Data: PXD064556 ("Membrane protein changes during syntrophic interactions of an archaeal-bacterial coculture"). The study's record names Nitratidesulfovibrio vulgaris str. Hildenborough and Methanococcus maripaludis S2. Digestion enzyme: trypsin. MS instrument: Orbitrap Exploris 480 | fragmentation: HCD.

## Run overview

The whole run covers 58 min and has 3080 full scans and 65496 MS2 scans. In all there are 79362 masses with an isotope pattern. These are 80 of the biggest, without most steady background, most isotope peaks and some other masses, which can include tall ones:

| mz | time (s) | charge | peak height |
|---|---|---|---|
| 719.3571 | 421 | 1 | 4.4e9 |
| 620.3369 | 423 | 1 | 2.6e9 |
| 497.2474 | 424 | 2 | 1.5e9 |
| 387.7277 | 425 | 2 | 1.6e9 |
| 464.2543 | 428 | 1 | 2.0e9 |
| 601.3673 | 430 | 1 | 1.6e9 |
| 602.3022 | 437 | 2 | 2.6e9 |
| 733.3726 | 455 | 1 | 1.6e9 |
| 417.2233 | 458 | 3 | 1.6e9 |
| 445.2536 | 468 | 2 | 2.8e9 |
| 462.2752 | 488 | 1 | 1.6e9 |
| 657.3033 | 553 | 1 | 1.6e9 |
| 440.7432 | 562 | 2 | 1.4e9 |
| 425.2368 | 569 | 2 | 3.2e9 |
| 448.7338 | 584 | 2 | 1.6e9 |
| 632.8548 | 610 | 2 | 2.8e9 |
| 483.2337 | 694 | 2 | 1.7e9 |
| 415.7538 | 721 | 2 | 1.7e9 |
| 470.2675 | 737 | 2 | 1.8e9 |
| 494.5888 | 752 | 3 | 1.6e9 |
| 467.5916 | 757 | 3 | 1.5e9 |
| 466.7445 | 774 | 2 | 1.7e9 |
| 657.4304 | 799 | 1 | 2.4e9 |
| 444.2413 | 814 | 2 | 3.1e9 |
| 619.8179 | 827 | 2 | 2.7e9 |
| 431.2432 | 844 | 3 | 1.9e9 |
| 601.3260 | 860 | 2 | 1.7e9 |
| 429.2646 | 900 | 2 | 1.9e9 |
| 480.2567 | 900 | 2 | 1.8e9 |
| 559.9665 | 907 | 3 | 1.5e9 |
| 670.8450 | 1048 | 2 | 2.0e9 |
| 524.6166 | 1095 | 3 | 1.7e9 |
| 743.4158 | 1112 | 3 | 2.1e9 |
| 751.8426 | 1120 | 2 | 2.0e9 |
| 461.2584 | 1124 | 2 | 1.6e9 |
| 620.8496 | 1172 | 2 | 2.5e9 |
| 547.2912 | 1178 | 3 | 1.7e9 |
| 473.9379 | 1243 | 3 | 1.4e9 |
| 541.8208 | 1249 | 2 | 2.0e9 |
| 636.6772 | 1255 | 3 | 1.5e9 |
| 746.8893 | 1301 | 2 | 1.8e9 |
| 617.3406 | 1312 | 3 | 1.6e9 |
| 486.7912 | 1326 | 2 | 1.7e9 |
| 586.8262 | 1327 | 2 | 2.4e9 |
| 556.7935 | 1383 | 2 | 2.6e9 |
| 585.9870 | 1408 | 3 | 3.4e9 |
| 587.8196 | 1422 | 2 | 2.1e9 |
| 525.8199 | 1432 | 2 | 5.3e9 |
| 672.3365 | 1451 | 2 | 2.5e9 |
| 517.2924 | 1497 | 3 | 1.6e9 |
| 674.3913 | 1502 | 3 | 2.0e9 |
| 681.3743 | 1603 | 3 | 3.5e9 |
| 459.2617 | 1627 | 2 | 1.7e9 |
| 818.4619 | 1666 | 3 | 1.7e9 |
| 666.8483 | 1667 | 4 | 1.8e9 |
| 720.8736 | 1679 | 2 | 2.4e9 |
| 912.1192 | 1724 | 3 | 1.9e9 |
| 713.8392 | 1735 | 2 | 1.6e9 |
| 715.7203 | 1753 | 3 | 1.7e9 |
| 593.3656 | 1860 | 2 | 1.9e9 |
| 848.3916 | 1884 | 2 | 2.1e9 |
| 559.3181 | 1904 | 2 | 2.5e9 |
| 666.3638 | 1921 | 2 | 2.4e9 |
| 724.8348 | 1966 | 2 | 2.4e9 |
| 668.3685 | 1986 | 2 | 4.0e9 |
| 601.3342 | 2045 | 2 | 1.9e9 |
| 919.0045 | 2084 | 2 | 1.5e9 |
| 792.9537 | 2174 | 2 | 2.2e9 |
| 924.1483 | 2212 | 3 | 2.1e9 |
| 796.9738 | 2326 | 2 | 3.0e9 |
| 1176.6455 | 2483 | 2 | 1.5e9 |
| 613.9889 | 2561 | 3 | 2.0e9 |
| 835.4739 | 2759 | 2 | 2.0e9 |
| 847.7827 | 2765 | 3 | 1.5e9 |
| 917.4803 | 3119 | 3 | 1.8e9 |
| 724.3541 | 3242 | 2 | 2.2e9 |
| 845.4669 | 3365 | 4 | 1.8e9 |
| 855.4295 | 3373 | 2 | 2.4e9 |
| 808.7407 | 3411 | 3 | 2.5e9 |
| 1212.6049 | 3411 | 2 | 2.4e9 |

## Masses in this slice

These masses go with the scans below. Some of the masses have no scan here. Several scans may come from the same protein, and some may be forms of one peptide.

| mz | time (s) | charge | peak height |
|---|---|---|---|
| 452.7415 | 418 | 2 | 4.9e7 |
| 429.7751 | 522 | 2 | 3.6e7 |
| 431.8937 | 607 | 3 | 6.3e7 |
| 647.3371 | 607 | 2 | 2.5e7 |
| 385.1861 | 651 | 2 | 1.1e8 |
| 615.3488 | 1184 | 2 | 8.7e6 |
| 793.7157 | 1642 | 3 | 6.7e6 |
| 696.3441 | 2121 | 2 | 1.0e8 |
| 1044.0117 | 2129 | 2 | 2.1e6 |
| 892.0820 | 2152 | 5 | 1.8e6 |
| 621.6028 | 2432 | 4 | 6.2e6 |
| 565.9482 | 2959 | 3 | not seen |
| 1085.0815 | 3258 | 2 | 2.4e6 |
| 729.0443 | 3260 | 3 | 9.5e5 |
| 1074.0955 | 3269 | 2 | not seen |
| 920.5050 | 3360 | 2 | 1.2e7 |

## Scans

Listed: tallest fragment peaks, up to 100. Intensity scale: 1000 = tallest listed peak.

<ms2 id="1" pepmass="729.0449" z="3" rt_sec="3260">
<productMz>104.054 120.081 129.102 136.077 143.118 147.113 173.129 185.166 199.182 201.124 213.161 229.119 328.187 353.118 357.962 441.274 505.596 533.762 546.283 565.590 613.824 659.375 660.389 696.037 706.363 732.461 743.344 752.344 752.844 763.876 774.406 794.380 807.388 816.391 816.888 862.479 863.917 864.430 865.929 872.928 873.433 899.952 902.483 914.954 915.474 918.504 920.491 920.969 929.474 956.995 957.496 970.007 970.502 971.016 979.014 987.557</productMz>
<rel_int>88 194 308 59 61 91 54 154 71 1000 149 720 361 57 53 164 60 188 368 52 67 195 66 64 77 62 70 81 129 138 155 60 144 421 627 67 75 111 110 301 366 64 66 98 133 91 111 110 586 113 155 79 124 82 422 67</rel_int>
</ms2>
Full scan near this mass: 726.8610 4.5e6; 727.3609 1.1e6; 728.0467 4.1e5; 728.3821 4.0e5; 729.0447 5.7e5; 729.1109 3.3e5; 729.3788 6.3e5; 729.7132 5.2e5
Annotated peaks: y1+ 147.113, y5+ 546.283, y6+ 659.375, y7+ 774.406, y14++ 816.391, y15++ 872.928, y16++ 929.474, y17++ 979.014, b2+ 229.119, b3+ 328.187, b4+ 441.274, y1-H2O+ 129.102, y14-H2O++ 807.388, y15-H2O++ 863.917, y15-NH3++ 864.430, y16-NH3++ 920.969, y17-H2O++ 970.007, y17-NH3++ 970.502, a2+ 201.124, IV-CO internal 185.166, IV internal 213.161, imm F 120.081, y14++ isotope 816.888, y15++ isotope 873.433
Proposed peptide: DIVLLPTFEVFVDLPSSQK plus a calcium ion in place of two protons (+37.947 Da), site not determined
Conf.: toss-up
Competing matches: none

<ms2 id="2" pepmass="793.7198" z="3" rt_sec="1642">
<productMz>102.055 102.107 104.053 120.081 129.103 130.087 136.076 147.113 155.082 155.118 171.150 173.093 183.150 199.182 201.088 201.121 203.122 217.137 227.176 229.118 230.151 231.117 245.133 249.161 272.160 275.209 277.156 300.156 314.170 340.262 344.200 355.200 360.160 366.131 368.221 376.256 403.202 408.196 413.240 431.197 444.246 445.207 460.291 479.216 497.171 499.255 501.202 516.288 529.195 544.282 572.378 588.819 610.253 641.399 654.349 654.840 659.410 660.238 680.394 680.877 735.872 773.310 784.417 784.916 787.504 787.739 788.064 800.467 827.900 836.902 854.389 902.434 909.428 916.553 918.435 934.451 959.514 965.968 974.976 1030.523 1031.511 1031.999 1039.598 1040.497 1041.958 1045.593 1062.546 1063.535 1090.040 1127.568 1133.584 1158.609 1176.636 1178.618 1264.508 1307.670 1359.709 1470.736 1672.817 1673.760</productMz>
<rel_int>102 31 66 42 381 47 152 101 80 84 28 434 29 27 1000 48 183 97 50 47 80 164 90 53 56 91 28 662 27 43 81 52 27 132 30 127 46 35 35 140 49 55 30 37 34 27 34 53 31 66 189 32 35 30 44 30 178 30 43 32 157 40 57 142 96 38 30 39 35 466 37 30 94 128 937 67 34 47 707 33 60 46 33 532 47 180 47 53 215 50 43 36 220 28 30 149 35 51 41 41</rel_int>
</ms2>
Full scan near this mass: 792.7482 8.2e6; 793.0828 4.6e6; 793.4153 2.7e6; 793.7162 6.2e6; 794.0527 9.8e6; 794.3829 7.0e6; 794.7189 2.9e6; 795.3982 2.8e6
Annotated peaks: y1+ 147.113, y2+ 275.209, y3+ 376.256, y5+ 572.378, y6+ 659.410, y7+ 787.504, y8+ 916.553, y9+ 1045.593, y10+ 1176.636, y10++ 588.819, y11+ 1307.670, y12+ 1470.736, y12++ 735.872, y14++ 836.902, y15++ 918.435, y16++ 974.976, y17++ 1040.497, y18++ 1090.040, b2+ 201.088, b3+ 300.156, b4+ 431.197, b5+ 544.282, y1-H2O+ 129.103, y1-NH3+ 130.087, y6-H2O+ 641.399, y14-H2O++ 827.900, y15-H2O++ 909.428, y16-H2O++ 965.968, a2+ 173.093, a3+ 272.160, a4+ 403.202, a5+ 516.288, VM-CO internal 203.122, ML-CO internal 217.137, EV internal 229.118, TK internal 230.151, VM internal 231.117, ML internal 245.133, LY-CO internal 249.161, LY internal 277.156, VML internal 344.200, EVM internal 360.160, YSD internal 366.131, MLY internal 408.196, LYSD internal 479.216, SDYM internal 497.171, YSDY internal 529.195, imm E 102.055, imm M 104.053, imm Y 136.076
Proposed peptide: AEVMLYSDYMMEEKSPVTKK
Conf.: near certain
Competing matches: none

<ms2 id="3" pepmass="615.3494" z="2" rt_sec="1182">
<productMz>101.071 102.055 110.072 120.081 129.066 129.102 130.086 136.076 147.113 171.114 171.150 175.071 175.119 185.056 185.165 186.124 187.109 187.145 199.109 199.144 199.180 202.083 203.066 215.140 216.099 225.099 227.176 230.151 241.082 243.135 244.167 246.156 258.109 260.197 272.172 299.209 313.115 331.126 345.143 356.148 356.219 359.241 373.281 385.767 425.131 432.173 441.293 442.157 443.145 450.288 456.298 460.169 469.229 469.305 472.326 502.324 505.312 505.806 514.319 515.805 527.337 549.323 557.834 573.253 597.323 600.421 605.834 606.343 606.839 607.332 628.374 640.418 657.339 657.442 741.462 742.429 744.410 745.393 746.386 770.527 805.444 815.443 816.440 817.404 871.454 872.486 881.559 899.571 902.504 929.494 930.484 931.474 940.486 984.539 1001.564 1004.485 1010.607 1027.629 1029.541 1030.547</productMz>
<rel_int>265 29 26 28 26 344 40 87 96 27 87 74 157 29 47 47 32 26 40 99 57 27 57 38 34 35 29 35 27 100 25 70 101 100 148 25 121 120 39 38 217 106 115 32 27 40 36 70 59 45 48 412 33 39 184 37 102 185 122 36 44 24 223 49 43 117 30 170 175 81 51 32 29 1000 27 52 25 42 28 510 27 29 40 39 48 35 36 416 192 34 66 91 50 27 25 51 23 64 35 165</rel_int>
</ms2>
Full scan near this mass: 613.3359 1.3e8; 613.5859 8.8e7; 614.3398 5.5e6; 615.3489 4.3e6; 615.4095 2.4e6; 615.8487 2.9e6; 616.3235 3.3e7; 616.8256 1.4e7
Annotated peaks: y1+ 175.119, y2+ 246.156, y3+ 359.241, y4+ 472.326, y5+ 600.421, y6+ 657.442, y7+ 770.527, y7++ 385.767, y8+ 899.571, y8++ 450.288, y9+ 1027.629, y9++ 514.319, y10++ 557.834, b2+ 203.066, b3+ 331.126, b4+ 460.169, b5+ 573.253, b8+ 871.454, b9+ 984.539, y6-NH3+ 640.418, y8-H2O+ 881.559, y9-NH3+ 1010.607, y9-H2O++ 505.312, y9-NH3++ 505.806, y10-NH3++ 549.323, b2-H2O+ 185.056, b3-H2O+ 313.115, b4-H2O+ 442.157, b4-NH3+ 443.145, a2+ 175.071, a4+ 432.173, p-H2O++ 606.343, p-NH3++ 606.839, IG internal 171.114, GK internal 186.124, II-CO internal 199.180, EI-CO internal 215.140, SQ internal 216.099, II internal 227.176, EI internal 243.135, QE internal 258.109, IGK internal 299.209, SQE internal 345.143, imm Q 101.071, imm E 102.055
Proposed peptide: DSQEIGKIIAR
Conf.: near certain
Competing matches: none

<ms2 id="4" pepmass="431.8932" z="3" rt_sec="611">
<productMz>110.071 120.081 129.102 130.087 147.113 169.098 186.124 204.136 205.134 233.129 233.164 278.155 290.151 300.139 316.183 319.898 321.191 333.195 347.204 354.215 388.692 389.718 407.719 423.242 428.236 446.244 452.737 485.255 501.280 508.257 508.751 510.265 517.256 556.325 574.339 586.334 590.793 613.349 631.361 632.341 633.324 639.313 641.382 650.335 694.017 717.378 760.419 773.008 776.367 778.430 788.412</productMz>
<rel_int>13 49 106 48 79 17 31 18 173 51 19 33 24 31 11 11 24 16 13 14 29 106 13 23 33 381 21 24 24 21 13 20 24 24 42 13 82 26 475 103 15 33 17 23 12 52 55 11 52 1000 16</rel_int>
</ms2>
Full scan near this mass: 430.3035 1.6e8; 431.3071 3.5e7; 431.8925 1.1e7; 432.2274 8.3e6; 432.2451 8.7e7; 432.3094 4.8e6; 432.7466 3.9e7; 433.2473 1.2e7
Annotated peaks: y3+ 347.204, y4+ 510.265, y5+ 639.313, y6+ 776.367, y6++ 388.692, y7++ 452.737, y8++ 517.256, y9++ 590.793, y8-H2O++ 508.257, y8-NH3++ 508.751, b4-NH3+ 501.280, a2+ 233.164, imm H 110.071, imm F 120.081
Proposed peptide: LFEKHEYATR
Conf.: very likely
Competing matches: none

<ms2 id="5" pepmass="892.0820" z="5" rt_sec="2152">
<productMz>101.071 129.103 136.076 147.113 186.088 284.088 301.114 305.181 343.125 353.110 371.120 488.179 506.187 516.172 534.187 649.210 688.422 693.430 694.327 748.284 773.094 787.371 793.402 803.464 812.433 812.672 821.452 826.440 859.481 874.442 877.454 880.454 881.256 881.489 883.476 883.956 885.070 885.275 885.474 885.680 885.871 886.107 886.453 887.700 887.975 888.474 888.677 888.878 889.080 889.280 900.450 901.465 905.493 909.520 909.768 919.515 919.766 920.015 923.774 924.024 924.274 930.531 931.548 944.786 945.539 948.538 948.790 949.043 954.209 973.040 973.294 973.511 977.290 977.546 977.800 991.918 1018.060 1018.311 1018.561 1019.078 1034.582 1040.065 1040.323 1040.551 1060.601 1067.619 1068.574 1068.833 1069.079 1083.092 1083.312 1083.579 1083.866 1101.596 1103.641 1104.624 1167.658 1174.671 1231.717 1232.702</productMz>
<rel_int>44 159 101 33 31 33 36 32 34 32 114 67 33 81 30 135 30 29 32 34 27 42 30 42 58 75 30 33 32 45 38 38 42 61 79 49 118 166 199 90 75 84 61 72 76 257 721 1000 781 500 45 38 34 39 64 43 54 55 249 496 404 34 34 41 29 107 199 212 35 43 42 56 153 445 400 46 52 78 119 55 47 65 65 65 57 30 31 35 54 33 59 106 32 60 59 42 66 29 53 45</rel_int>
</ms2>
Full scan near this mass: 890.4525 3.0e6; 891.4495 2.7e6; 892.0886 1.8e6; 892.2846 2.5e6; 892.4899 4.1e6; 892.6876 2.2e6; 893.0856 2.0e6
Annotated peaks: nothing assigned
Proposed peptide: no confident match

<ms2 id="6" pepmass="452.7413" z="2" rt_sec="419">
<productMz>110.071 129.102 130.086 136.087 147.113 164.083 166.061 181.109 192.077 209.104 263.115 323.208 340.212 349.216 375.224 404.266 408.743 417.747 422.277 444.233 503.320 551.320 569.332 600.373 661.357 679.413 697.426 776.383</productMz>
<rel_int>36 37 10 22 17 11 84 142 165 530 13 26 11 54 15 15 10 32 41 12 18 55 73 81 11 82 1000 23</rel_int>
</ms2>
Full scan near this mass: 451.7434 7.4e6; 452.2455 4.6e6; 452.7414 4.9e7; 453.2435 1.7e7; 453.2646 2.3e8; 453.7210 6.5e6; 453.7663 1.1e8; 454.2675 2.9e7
Annotated peaks: y1+ 147.113, y6+ 661.357, y7+ 776.383, y1-H2O+ 129.102, y1-NH3+ 130.086, p-NH3++ 444.233
Proposed peptide: KDSQEIGK
Conf.: likely
Competing matches: none
Probably mixed in: AHPPKVEK (2+), giving b2+ 209.104, y3+ 375.224, y4+ 503.320, y5+ 600.373, y6+ 697.426

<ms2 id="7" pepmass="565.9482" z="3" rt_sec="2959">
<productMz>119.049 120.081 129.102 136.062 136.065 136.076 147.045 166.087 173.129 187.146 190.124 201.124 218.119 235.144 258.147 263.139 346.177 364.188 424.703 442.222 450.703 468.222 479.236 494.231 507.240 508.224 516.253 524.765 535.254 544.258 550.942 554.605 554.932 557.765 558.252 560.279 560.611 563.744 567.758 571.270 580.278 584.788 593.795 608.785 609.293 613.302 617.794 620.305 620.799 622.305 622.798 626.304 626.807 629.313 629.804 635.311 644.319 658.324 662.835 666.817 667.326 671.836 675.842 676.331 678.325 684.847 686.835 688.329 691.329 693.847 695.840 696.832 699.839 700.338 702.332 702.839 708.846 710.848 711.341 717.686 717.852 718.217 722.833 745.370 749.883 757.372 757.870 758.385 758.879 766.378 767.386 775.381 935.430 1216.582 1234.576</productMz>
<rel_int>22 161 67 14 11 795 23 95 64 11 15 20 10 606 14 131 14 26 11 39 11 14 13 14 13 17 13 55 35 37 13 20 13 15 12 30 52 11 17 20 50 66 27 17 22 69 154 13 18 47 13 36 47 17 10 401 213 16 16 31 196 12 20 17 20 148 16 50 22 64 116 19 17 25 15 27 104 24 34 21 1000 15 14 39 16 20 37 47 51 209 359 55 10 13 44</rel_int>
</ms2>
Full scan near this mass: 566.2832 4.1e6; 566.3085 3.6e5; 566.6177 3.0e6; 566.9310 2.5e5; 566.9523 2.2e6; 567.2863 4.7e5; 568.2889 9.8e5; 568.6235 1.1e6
Annotated peaks: nothing assigned
Proposed peptide: unknown

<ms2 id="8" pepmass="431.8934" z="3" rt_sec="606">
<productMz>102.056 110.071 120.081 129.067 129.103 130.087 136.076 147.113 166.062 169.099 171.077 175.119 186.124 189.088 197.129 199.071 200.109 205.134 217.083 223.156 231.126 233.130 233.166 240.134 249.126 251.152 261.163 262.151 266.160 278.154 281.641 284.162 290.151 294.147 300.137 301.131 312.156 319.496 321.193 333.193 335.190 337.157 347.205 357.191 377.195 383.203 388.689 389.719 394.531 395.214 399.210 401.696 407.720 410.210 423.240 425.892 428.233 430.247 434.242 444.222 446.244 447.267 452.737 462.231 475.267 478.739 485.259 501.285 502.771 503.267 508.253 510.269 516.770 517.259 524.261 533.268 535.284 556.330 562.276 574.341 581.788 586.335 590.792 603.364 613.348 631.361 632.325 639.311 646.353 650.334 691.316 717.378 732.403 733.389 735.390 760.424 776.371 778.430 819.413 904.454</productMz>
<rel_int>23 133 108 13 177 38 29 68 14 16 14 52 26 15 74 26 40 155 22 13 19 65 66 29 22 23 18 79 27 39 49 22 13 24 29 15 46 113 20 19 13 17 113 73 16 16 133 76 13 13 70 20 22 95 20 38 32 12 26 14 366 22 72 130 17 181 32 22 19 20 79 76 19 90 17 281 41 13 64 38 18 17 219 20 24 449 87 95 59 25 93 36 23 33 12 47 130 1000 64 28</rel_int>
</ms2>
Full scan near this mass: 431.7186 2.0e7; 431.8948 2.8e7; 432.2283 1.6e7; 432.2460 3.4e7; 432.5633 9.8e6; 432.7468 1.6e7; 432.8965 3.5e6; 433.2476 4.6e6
The same precursor as scan 4 and at about the same time. Shared peaks include scan 4's y3+, y4+, y5+, y6+, y6++, y7++, y8++ and y9++.
Annotated peaks: y1+ 175.119, y3+ 347.205, y4+ 510.269, y5+ 639.311, y6+ 776.371, y6++ 388.689, y7++ 452.737, y8++ 517.259, y9++ 590.792, b2+ 261.163, y7-NH3++ 444.222, y8-H2O++ 508.253, y9-H2O++ 581.788, a2+ 233.166, p-H2O+++ 425.892, imm E 102.056, imm H 110.071, imm F 120.081, imm Y 136.076
Proposed peptide: LFEKHEYATR
Conf.: near certain
Competing matches: none
Probably mixed in: ESIADTAR (2+), giving b2+ 217.083, y4+ 462.231, y5+ 533.268, y6+ 646.353, y7+ 733.389

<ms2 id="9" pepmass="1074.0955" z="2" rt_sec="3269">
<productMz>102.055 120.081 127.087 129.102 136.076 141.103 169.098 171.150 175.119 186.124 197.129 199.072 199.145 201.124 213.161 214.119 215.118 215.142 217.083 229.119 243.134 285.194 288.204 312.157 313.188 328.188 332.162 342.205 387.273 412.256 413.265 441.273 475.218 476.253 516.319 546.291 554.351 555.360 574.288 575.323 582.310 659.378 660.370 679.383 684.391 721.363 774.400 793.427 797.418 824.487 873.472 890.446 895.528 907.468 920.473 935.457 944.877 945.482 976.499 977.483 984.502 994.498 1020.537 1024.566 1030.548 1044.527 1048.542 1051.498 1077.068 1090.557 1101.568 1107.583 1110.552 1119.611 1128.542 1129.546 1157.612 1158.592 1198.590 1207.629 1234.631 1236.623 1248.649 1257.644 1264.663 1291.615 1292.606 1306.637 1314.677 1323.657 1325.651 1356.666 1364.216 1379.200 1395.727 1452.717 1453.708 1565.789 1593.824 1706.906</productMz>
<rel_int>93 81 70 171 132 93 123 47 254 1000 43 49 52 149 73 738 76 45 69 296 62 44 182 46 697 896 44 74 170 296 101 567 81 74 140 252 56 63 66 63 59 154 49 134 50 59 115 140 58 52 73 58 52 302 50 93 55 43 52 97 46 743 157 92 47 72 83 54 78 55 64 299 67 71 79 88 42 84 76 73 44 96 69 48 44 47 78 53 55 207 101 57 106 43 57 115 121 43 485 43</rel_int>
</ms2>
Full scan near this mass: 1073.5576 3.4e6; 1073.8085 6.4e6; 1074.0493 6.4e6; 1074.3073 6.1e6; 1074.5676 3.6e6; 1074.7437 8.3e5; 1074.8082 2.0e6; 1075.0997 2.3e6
Annotated peaks: y5+ 546.291, y6+ 659.378, y7+ 774.400, y8+ 873.472, y9+ 1020.537, y10+ 1119.611, y11+ 1248.649, y12+ 1395.727, y14+ 1593.824, y14++ 797.418, y15+ 1706.906, b2+ 229.119, b3+ 328.188, b4+ 441.273, b5+ 554.351, y1-H2O+ 129.102, a2+ 201.124, PTFE internal 475.218, PTFEV internal 574.288, PTFEVF internal 721.363, imm E 102.055, imm F 120.081
Proposed peptide: DIVLLPTFEVFVDLPSSQK
Conf.: near certain
Competing matches: none
Probably mixed in: NVVVYPYAHLSSDLGSPATAKEILAEIESELSNNYEVLR (4+), giving y1+ 175.119, b2+ 214.119, y2+ 288.204, b3+ 313.188, y3+ 387.273, b4+ 412.256, y4+ 516.319, b5+ 575.323, y5+ 679.383, y6+ 793.427, y7+ 907.468, y8+ 994.498, y9+ 1107.583, y10+ 1236.623, y11+ 1323.657, y13+ 1565.789

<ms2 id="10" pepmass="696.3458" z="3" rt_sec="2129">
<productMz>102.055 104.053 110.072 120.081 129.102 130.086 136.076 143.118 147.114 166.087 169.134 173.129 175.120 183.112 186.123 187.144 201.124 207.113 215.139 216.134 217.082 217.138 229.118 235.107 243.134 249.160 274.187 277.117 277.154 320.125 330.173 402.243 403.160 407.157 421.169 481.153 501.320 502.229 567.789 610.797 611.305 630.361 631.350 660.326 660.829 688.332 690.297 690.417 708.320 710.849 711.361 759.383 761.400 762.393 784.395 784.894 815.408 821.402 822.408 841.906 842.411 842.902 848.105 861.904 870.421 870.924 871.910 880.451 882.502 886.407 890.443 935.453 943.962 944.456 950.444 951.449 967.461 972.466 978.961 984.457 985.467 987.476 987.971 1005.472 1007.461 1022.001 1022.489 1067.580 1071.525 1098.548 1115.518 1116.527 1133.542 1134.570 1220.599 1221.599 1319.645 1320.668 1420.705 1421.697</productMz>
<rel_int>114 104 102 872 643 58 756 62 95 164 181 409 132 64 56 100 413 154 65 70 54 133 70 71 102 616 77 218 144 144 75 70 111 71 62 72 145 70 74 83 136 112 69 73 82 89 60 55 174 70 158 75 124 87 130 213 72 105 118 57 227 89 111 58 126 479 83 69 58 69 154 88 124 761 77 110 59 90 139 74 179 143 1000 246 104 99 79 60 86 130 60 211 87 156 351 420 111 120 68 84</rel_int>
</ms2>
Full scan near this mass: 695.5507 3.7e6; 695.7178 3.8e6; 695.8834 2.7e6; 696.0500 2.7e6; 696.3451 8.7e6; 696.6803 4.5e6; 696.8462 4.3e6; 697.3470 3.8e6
Annotated peaks: y1+ 175.120, y3+ 402.243, y4+ 501.320, y5+ 630.361, y6+ 761.400, y7+ 890.443, y8+ 1005.472, y9+ 1133.542, y10+ 1220.599, y10++ 610.797, y11+ 1319.645, y11++ 660.326, y12+ 1420.705, y12++ 710.849, y13++ 784.395, y14++ 841.906, y15++ 870.421, y16++ 943.962, y17++ 987.476, b2+ 201.124, y9-NH3+ 1116.527, y15-NH3++ 861.904, y16-NH3++ 935.453, y17-NH3++ 978.961, b2-H2O+ 183.112, b5-H2O+ 502.229, a2+ 173.129, FGD internal 320.125, SFGD internal 407.157, imm E 102.055, imm M 104.053, imm F 120.081, y11++ isotope 660.829, y13++ isotope 784.894, y10+ isotope 1221.599, y12+ isotope 1421.697
Proposed peptide: ISFGDFTVSKDEMEVNIR
Conf.: near certain
Competing matches: none

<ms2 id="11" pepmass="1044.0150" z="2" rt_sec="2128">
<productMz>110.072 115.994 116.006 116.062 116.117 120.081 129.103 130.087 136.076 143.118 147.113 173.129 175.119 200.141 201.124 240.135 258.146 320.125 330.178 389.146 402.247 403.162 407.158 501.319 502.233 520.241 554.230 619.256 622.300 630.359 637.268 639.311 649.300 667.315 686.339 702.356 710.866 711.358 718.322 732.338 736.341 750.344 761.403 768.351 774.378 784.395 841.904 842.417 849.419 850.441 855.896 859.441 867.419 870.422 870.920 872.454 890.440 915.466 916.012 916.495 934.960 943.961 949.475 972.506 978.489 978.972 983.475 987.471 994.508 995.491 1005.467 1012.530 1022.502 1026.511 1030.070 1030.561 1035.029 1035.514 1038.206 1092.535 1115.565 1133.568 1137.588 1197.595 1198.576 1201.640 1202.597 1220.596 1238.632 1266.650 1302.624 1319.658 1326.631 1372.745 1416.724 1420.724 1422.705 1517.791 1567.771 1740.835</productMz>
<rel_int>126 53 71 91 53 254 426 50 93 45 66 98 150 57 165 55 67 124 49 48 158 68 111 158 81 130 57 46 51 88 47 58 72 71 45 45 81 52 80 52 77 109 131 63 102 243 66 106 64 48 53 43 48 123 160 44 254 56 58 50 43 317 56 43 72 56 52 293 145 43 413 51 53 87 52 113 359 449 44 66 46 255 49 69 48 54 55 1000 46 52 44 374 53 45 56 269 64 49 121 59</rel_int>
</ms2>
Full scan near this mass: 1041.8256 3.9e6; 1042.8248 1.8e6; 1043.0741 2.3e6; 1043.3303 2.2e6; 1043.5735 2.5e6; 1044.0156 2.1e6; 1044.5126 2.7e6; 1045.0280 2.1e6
The same neutral mass as scan 10, in a different charge state and at about the same time. Shared peaks include that scan's y11+, y12+, y12++, y13++, y14++, y15++, y16++ and y17++.
Annotated peaks: y1+ 175.119, y3+ 402.247, y4+ 501.319, y5+ 630.359, y6+ 761.403, y7+ 890.440, y8+ 1005.467, y9+ 1133.568, y10+ 1220.596, y11+ 1319.658, y12+ 1420.724, y12++ 710.866, y13+ 1567.771, y13++ 784.395, y14++ 841.904, y15++ 870.422, y16++ 943.961, y17++ 987.471, b2+ 201.124, b5+ 520.241, b6+ 667.315, b7+ 768.351, b8+ 867.419, b11+ 1197.595, b12+ 1326.631, y9-H2O+ 1115.565, y10-H2O+ 1202.597, y11-NH3+ 1302.624, y12-NH3++ 702.356, y16-H2O++ 934.960, y17-NH3++ 978.972, b3-H2O+ 330.178, b5-H2O+ 502.233, b6-H2O+ 649.300, b7-H2O+ 750.344, b8-H2O+ 849.419, a2+ 173.129, a6+ 639.311, p-NH3++ 1035.514, FGD internal 320.125, SFGD internal 407.158, imm F 120.081, y15++ isotope 870.920
Proposed peptide: ISFGDFTVSKDEMEVNIR
Conf.: near certain
Competing matches: none

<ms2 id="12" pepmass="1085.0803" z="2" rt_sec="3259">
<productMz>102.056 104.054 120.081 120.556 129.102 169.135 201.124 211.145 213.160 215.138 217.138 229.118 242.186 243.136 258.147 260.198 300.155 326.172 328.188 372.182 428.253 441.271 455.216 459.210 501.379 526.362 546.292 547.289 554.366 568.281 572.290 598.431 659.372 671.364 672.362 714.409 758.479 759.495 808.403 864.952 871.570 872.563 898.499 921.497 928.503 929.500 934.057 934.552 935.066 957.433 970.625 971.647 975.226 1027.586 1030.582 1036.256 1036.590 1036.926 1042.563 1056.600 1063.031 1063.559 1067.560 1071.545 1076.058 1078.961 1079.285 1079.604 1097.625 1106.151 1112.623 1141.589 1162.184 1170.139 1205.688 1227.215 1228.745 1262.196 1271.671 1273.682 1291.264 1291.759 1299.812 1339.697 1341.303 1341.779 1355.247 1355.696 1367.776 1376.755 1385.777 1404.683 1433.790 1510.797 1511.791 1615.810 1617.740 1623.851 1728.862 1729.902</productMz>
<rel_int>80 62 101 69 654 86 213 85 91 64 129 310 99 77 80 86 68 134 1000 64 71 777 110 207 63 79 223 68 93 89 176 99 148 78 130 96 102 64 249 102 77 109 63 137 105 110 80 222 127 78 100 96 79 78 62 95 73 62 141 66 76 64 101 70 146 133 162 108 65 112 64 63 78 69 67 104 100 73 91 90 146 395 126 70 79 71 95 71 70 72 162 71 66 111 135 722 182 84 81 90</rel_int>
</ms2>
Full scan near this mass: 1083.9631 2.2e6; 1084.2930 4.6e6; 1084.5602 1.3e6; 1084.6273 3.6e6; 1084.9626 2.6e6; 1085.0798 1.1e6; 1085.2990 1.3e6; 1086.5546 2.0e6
Annotated peaks: y5+ 546.292, y6+ 659.372, y10+ 1141.589, y14+ 1615.810, y14++ 808.403, y15+ 1728.862, y15++ 864.952, y16++ 921.497, b2+ 229.118, b3+ 328.188, b4+ 441.271, b5+ 554.366, b13+ 1510.797, b14+ 1623.851, y1-H2O+ 129.102, y2-NH3+ 258.147, a2+ 201.124, a5+ 526.362, p-H2O++ 1076.058, imm E 102.056, imm F 120.081, b13+ isotope 1511.791
Proposed peptide: DIVLLPTFEVFVDLPSSQK + a sodium ion in place of a proton (+21.982 Da) (site open)
Conf.: toss-up
Competing matches: none

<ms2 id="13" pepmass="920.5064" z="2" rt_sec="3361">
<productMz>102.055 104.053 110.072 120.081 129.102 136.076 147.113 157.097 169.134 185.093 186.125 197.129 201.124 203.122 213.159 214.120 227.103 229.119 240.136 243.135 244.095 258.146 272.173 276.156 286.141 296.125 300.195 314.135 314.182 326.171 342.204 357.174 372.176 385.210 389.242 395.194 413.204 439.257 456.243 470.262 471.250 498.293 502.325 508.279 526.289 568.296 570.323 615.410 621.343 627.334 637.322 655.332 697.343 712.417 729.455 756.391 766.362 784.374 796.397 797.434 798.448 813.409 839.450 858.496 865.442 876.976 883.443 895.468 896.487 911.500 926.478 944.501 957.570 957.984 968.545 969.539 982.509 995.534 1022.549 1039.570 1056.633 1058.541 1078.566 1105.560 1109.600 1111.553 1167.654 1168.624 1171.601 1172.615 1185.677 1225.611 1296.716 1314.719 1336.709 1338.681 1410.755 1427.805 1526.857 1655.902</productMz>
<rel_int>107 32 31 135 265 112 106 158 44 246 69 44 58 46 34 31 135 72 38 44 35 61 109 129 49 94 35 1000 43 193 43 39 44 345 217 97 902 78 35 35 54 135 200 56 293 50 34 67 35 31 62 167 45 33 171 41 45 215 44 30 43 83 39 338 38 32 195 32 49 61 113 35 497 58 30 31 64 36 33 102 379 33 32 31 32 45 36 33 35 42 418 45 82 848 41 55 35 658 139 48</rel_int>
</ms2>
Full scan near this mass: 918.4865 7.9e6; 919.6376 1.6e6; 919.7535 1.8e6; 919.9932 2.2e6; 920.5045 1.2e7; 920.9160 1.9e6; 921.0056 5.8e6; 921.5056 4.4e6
Annotated peaks: y1+ 147.113, y2+ 276.156, y3+ 389.242, y4+ 502.325, y5+ 615.410, y6+ 729.455, y7+ 858.496, y8+ 957.570, y9+ 1056.633, y10+ 1185.677, y11+ 1314.719, y12+ 1427.805, y14+ 1655.902, b2+ 185.093, b3+ 314.135, b4+ 413.204, b5+ 526.289, b6+ 655.332, b7+ 784.374, b8+ 883.443, b9+ 982.509, b10+ 1111.553, b12+ 1338.681, y1-H2O+ 129.102, y2-H2O+ 258.146, y11-H2O+ 1296.716, b3-H2O+ 296.125, b4-H2O+ 395.194, b5-H2O+ 508.279, b6-H2O+ 637.322, b7-H2O+ 766.362, a2+ 157.097, a3+ 286.141, a4+ 385.210, a5+ 498.293, a6+ 627.334, p-H2O++ 911.500, EV-CO internal 201.124, VI internal 213.159, PE internal 227.103, EV internal 229.119, IE internal 243.135, EN internal 244.095, PEV internal 326.171, EVI internal 342.204, IEE internal 372.176, PEVI internal 439.257, VENI internal 456.243, ENIL internal 470.262, PEVIE internal 568.296, PEVIEE internal 697.343, imm E 102.055
Proposed peptide: SPEVIEEVVENILLEK
Conf.: near certain
Competing matches: none

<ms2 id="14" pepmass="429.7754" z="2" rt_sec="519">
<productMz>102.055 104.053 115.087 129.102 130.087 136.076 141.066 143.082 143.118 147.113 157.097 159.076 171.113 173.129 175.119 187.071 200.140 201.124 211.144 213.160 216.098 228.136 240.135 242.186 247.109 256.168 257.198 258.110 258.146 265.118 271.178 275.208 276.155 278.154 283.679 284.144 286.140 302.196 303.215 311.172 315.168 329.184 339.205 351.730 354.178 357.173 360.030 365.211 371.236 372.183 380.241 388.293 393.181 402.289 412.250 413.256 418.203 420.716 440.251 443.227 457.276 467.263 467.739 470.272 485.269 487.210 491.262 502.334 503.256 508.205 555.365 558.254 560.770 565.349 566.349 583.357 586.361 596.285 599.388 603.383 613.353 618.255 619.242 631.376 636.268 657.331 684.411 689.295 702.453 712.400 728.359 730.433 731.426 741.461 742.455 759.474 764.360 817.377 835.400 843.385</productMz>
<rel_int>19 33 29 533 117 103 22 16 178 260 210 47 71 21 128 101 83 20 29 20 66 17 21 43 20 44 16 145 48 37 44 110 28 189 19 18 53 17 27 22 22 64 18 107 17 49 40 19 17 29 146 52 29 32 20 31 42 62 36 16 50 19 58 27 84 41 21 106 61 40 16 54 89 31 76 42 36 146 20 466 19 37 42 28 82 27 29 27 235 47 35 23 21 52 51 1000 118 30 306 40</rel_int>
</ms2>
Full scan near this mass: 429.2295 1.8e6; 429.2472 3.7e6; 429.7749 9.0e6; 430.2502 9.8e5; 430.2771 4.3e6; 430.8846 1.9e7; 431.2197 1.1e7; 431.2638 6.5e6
Annotated peaks: y1+ 147.113, y2+ 275.208, y3+ 388.293, y4+ 502.334, y5+ 603.383, y5++ 302.196, y6+ 702.453, y6++ 351.730, y7+ 759.474, y7++ 380.241, b2+ 157.097, b3+ 256.168, y1-NH3+ 130.087, y2-H2O+ 257.198, y5-NH3+ 586.361, y7-H2O+ 741.461, y7-H2O++ 371.236, b4-H2O+ 339.205, a2+ 129.102, VT-CO internal 173.129, NL-CO internal 200.140, VT internal 201.124, TN internal 216.098, NL internal 228.136, GVT-H2O internal 240.135, LK internal 242.186, GVT internal 258.146, TNL-H2O internal 311.172, VTN internal 315.168, TNL internal 329.184, TNLK internal 457.276
Proposed peptide: VGVTNLKK
Conf.: near certain
Competing matches: none

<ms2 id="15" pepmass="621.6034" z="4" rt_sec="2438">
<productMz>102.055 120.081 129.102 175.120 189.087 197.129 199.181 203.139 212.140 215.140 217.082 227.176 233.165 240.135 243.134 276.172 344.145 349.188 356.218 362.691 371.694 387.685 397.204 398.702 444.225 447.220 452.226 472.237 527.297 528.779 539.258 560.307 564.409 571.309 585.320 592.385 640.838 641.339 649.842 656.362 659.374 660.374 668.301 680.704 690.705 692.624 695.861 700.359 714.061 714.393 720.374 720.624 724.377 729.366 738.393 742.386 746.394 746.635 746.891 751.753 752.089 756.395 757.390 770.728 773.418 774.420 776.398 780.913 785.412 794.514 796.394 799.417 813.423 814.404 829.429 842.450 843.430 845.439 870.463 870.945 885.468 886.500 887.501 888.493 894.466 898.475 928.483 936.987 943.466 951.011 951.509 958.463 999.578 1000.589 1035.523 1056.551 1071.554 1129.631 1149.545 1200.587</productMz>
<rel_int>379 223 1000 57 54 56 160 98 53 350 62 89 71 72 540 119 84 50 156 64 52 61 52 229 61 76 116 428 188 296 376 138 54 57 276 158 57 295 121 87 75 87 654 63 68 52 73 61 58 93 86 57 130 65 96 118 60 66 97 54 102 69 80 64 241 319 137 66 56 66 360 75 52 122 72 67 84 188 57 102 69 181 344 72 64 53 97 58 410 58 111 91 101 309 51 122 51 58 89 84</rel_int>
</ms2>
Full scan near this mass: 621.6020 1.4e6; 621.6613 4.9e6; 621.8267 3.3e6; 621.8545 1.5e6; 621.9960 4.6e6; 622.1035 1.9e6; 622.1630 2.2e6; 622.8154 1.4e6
Annotated peaks: y19+++ 714.061, b7+ 799.417, b8+ 898.475, b10+ 1056.551, b10++ 528.779, b11++ 585.320, b14++ 756.395, b16++ 870.463, b2-H2O+ 197.129, y19+++ isotope 714.393
Proposed peptide: TIEDLARVTGLARDEVEIILTR
Conf.: toss-up
Competing matches: none

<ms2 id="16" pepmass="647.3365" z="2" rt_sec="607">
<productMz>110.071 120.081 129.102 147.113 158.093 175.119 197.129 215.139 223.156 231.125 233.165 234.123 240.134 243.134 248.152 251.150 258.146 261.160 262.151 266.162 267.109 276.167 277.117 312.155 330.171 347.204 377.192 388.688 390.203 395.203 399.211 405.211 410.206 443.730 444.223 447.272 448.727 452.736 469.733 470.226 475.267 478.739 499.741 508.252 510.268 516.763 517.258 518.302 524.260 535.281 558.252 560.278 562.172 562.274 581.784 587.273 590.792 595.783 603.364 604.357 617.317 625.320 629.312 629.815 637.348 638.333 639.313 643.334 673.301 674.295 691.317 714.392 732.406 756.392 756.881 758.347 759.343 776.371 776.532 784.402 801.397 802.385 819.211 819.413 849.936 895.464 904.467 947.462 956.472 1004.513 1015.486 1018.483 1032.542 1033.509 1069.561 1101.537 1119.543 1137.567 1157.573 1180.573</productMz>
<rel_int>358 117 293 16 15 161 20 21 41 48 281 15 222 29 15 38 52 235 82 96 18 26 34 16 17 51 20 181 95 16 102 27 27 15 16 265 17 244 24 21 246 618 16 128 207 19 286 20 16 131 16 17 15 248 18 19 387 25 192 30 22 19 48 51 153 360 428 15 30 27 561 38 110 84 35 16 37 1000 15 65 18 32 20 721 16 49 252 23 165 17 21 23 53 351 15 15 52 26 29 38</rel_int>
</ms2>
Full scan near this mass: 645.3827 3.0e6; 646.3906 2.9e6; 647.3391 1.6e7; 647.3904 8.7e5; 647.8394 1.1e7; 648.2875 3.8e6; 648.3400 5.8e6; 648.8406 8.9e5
Same neutral mass as scan 8, at another charge and at about the same time. The peaks in common include scan 8's y3+, y4+, y5+, y6+, y6++, y7++, y8++ and y9++.
Annotated peaks: y1+ 175.119, y2+ 276.167, y3+ 347.204, y4+ 510.268, y5+ 639.313, y6+ 776.371, y6++ 388.688, y7+ 904.467, y7++ 452.736, y8+ 1033.509, y8++ 517.258, y9+ 1180.573, y9++ 590.792, b2+ 261.160, b3+ 390.203, b4+ 518.302, b6+ 784.402, b7+ 947.462, b9+ 1119.543, b9++ 560.278, y1-NH3+ 158.093, y6-NH3+ 759.343, y7-H2O++ 443.730, y7-NH3++ 444.223, y8-H2O++ 508.252, y9-H2O++ 581.784, b5-H2O+ 637.348, b9-H2O+ 1101.537, a2+ 233.165, p-H2O++ 638.333, EK-H2O internal 240.134, EK internal 258.146, KH internal 266.162, HE internal 267.109, FE internal 277.117, EKH-H2O internal 377.192, EKH internal 395.203, imm H 110.071, imm F 120.081
Proposed peptide: LFEKHEYATR
Conf.: near certain
Competing matches: none

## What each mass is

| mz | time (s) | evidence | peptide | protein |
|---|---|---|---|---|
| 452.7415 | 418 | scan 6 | KDSQEIGK (uncertain) | mptA, if the peptide is right |
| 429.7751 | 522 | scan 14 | VGVTNLKK | mptA |
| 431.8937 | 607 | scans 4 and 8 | LFEKHEYATR | mptA |
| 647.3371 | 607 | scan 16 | LFEKHEYATR | mptA |
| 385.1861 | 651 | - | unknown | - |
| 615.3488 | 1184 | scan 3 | DSQEIGKIIAR | mptA |
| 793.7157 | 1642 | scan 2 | AEVMLYSDYMMEEKSPVTKK | mptA |
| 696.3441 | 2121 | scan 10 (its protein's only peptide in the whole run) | ISFGDFTVSKDEMEVNIR | epdC (rests on one peptide) |
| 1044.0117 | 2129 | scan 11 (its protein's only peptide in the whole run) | ISFGDFTVSKDEMEVNIR | epdC (rests on one peptide) |
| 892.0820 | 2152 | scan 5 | unknown | - |
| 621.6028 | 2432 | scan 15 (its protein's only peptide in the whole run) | TIEDLARVTGLARDEVEIILTR (uncertain) | DUF2802 domain-containing protein (A0A0H3A595), if the peptide is right (rests on one peptide) |
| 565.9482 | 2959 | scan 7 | unknown | - |
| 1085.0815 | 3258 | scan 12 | DIVLLPTFEVFVDLPSSQK and a sodium ion in place of a proton (+21.982 Da), position not fixed by the fragments (only a guess) | mptA, if the peptide is right |
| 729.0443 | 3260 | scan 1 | DIVLLPTFEVFVDLPSSQK with a calcium ion in place of two protons (+37.947 Da); the site is not settled (only a guess) | mptA, if the peptide is right |
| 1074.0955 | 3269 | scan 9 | DIVLLPTFEVFVDLPSSQK | mptA |
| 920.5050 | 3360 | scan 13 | SPEVIEEVVENILLEK | mptA |

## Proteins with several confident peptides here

- Scans 2, 3, 4, 8, 9, 13, 14 and 16: 6 peptides of GTP cyclohydrolase MptA (mptA, Q6M183). These scans cover residues 20-27, 38-56, 63-78 and 94-134 of its 315 residues. Scans 1, 6 and 12 may belong here too.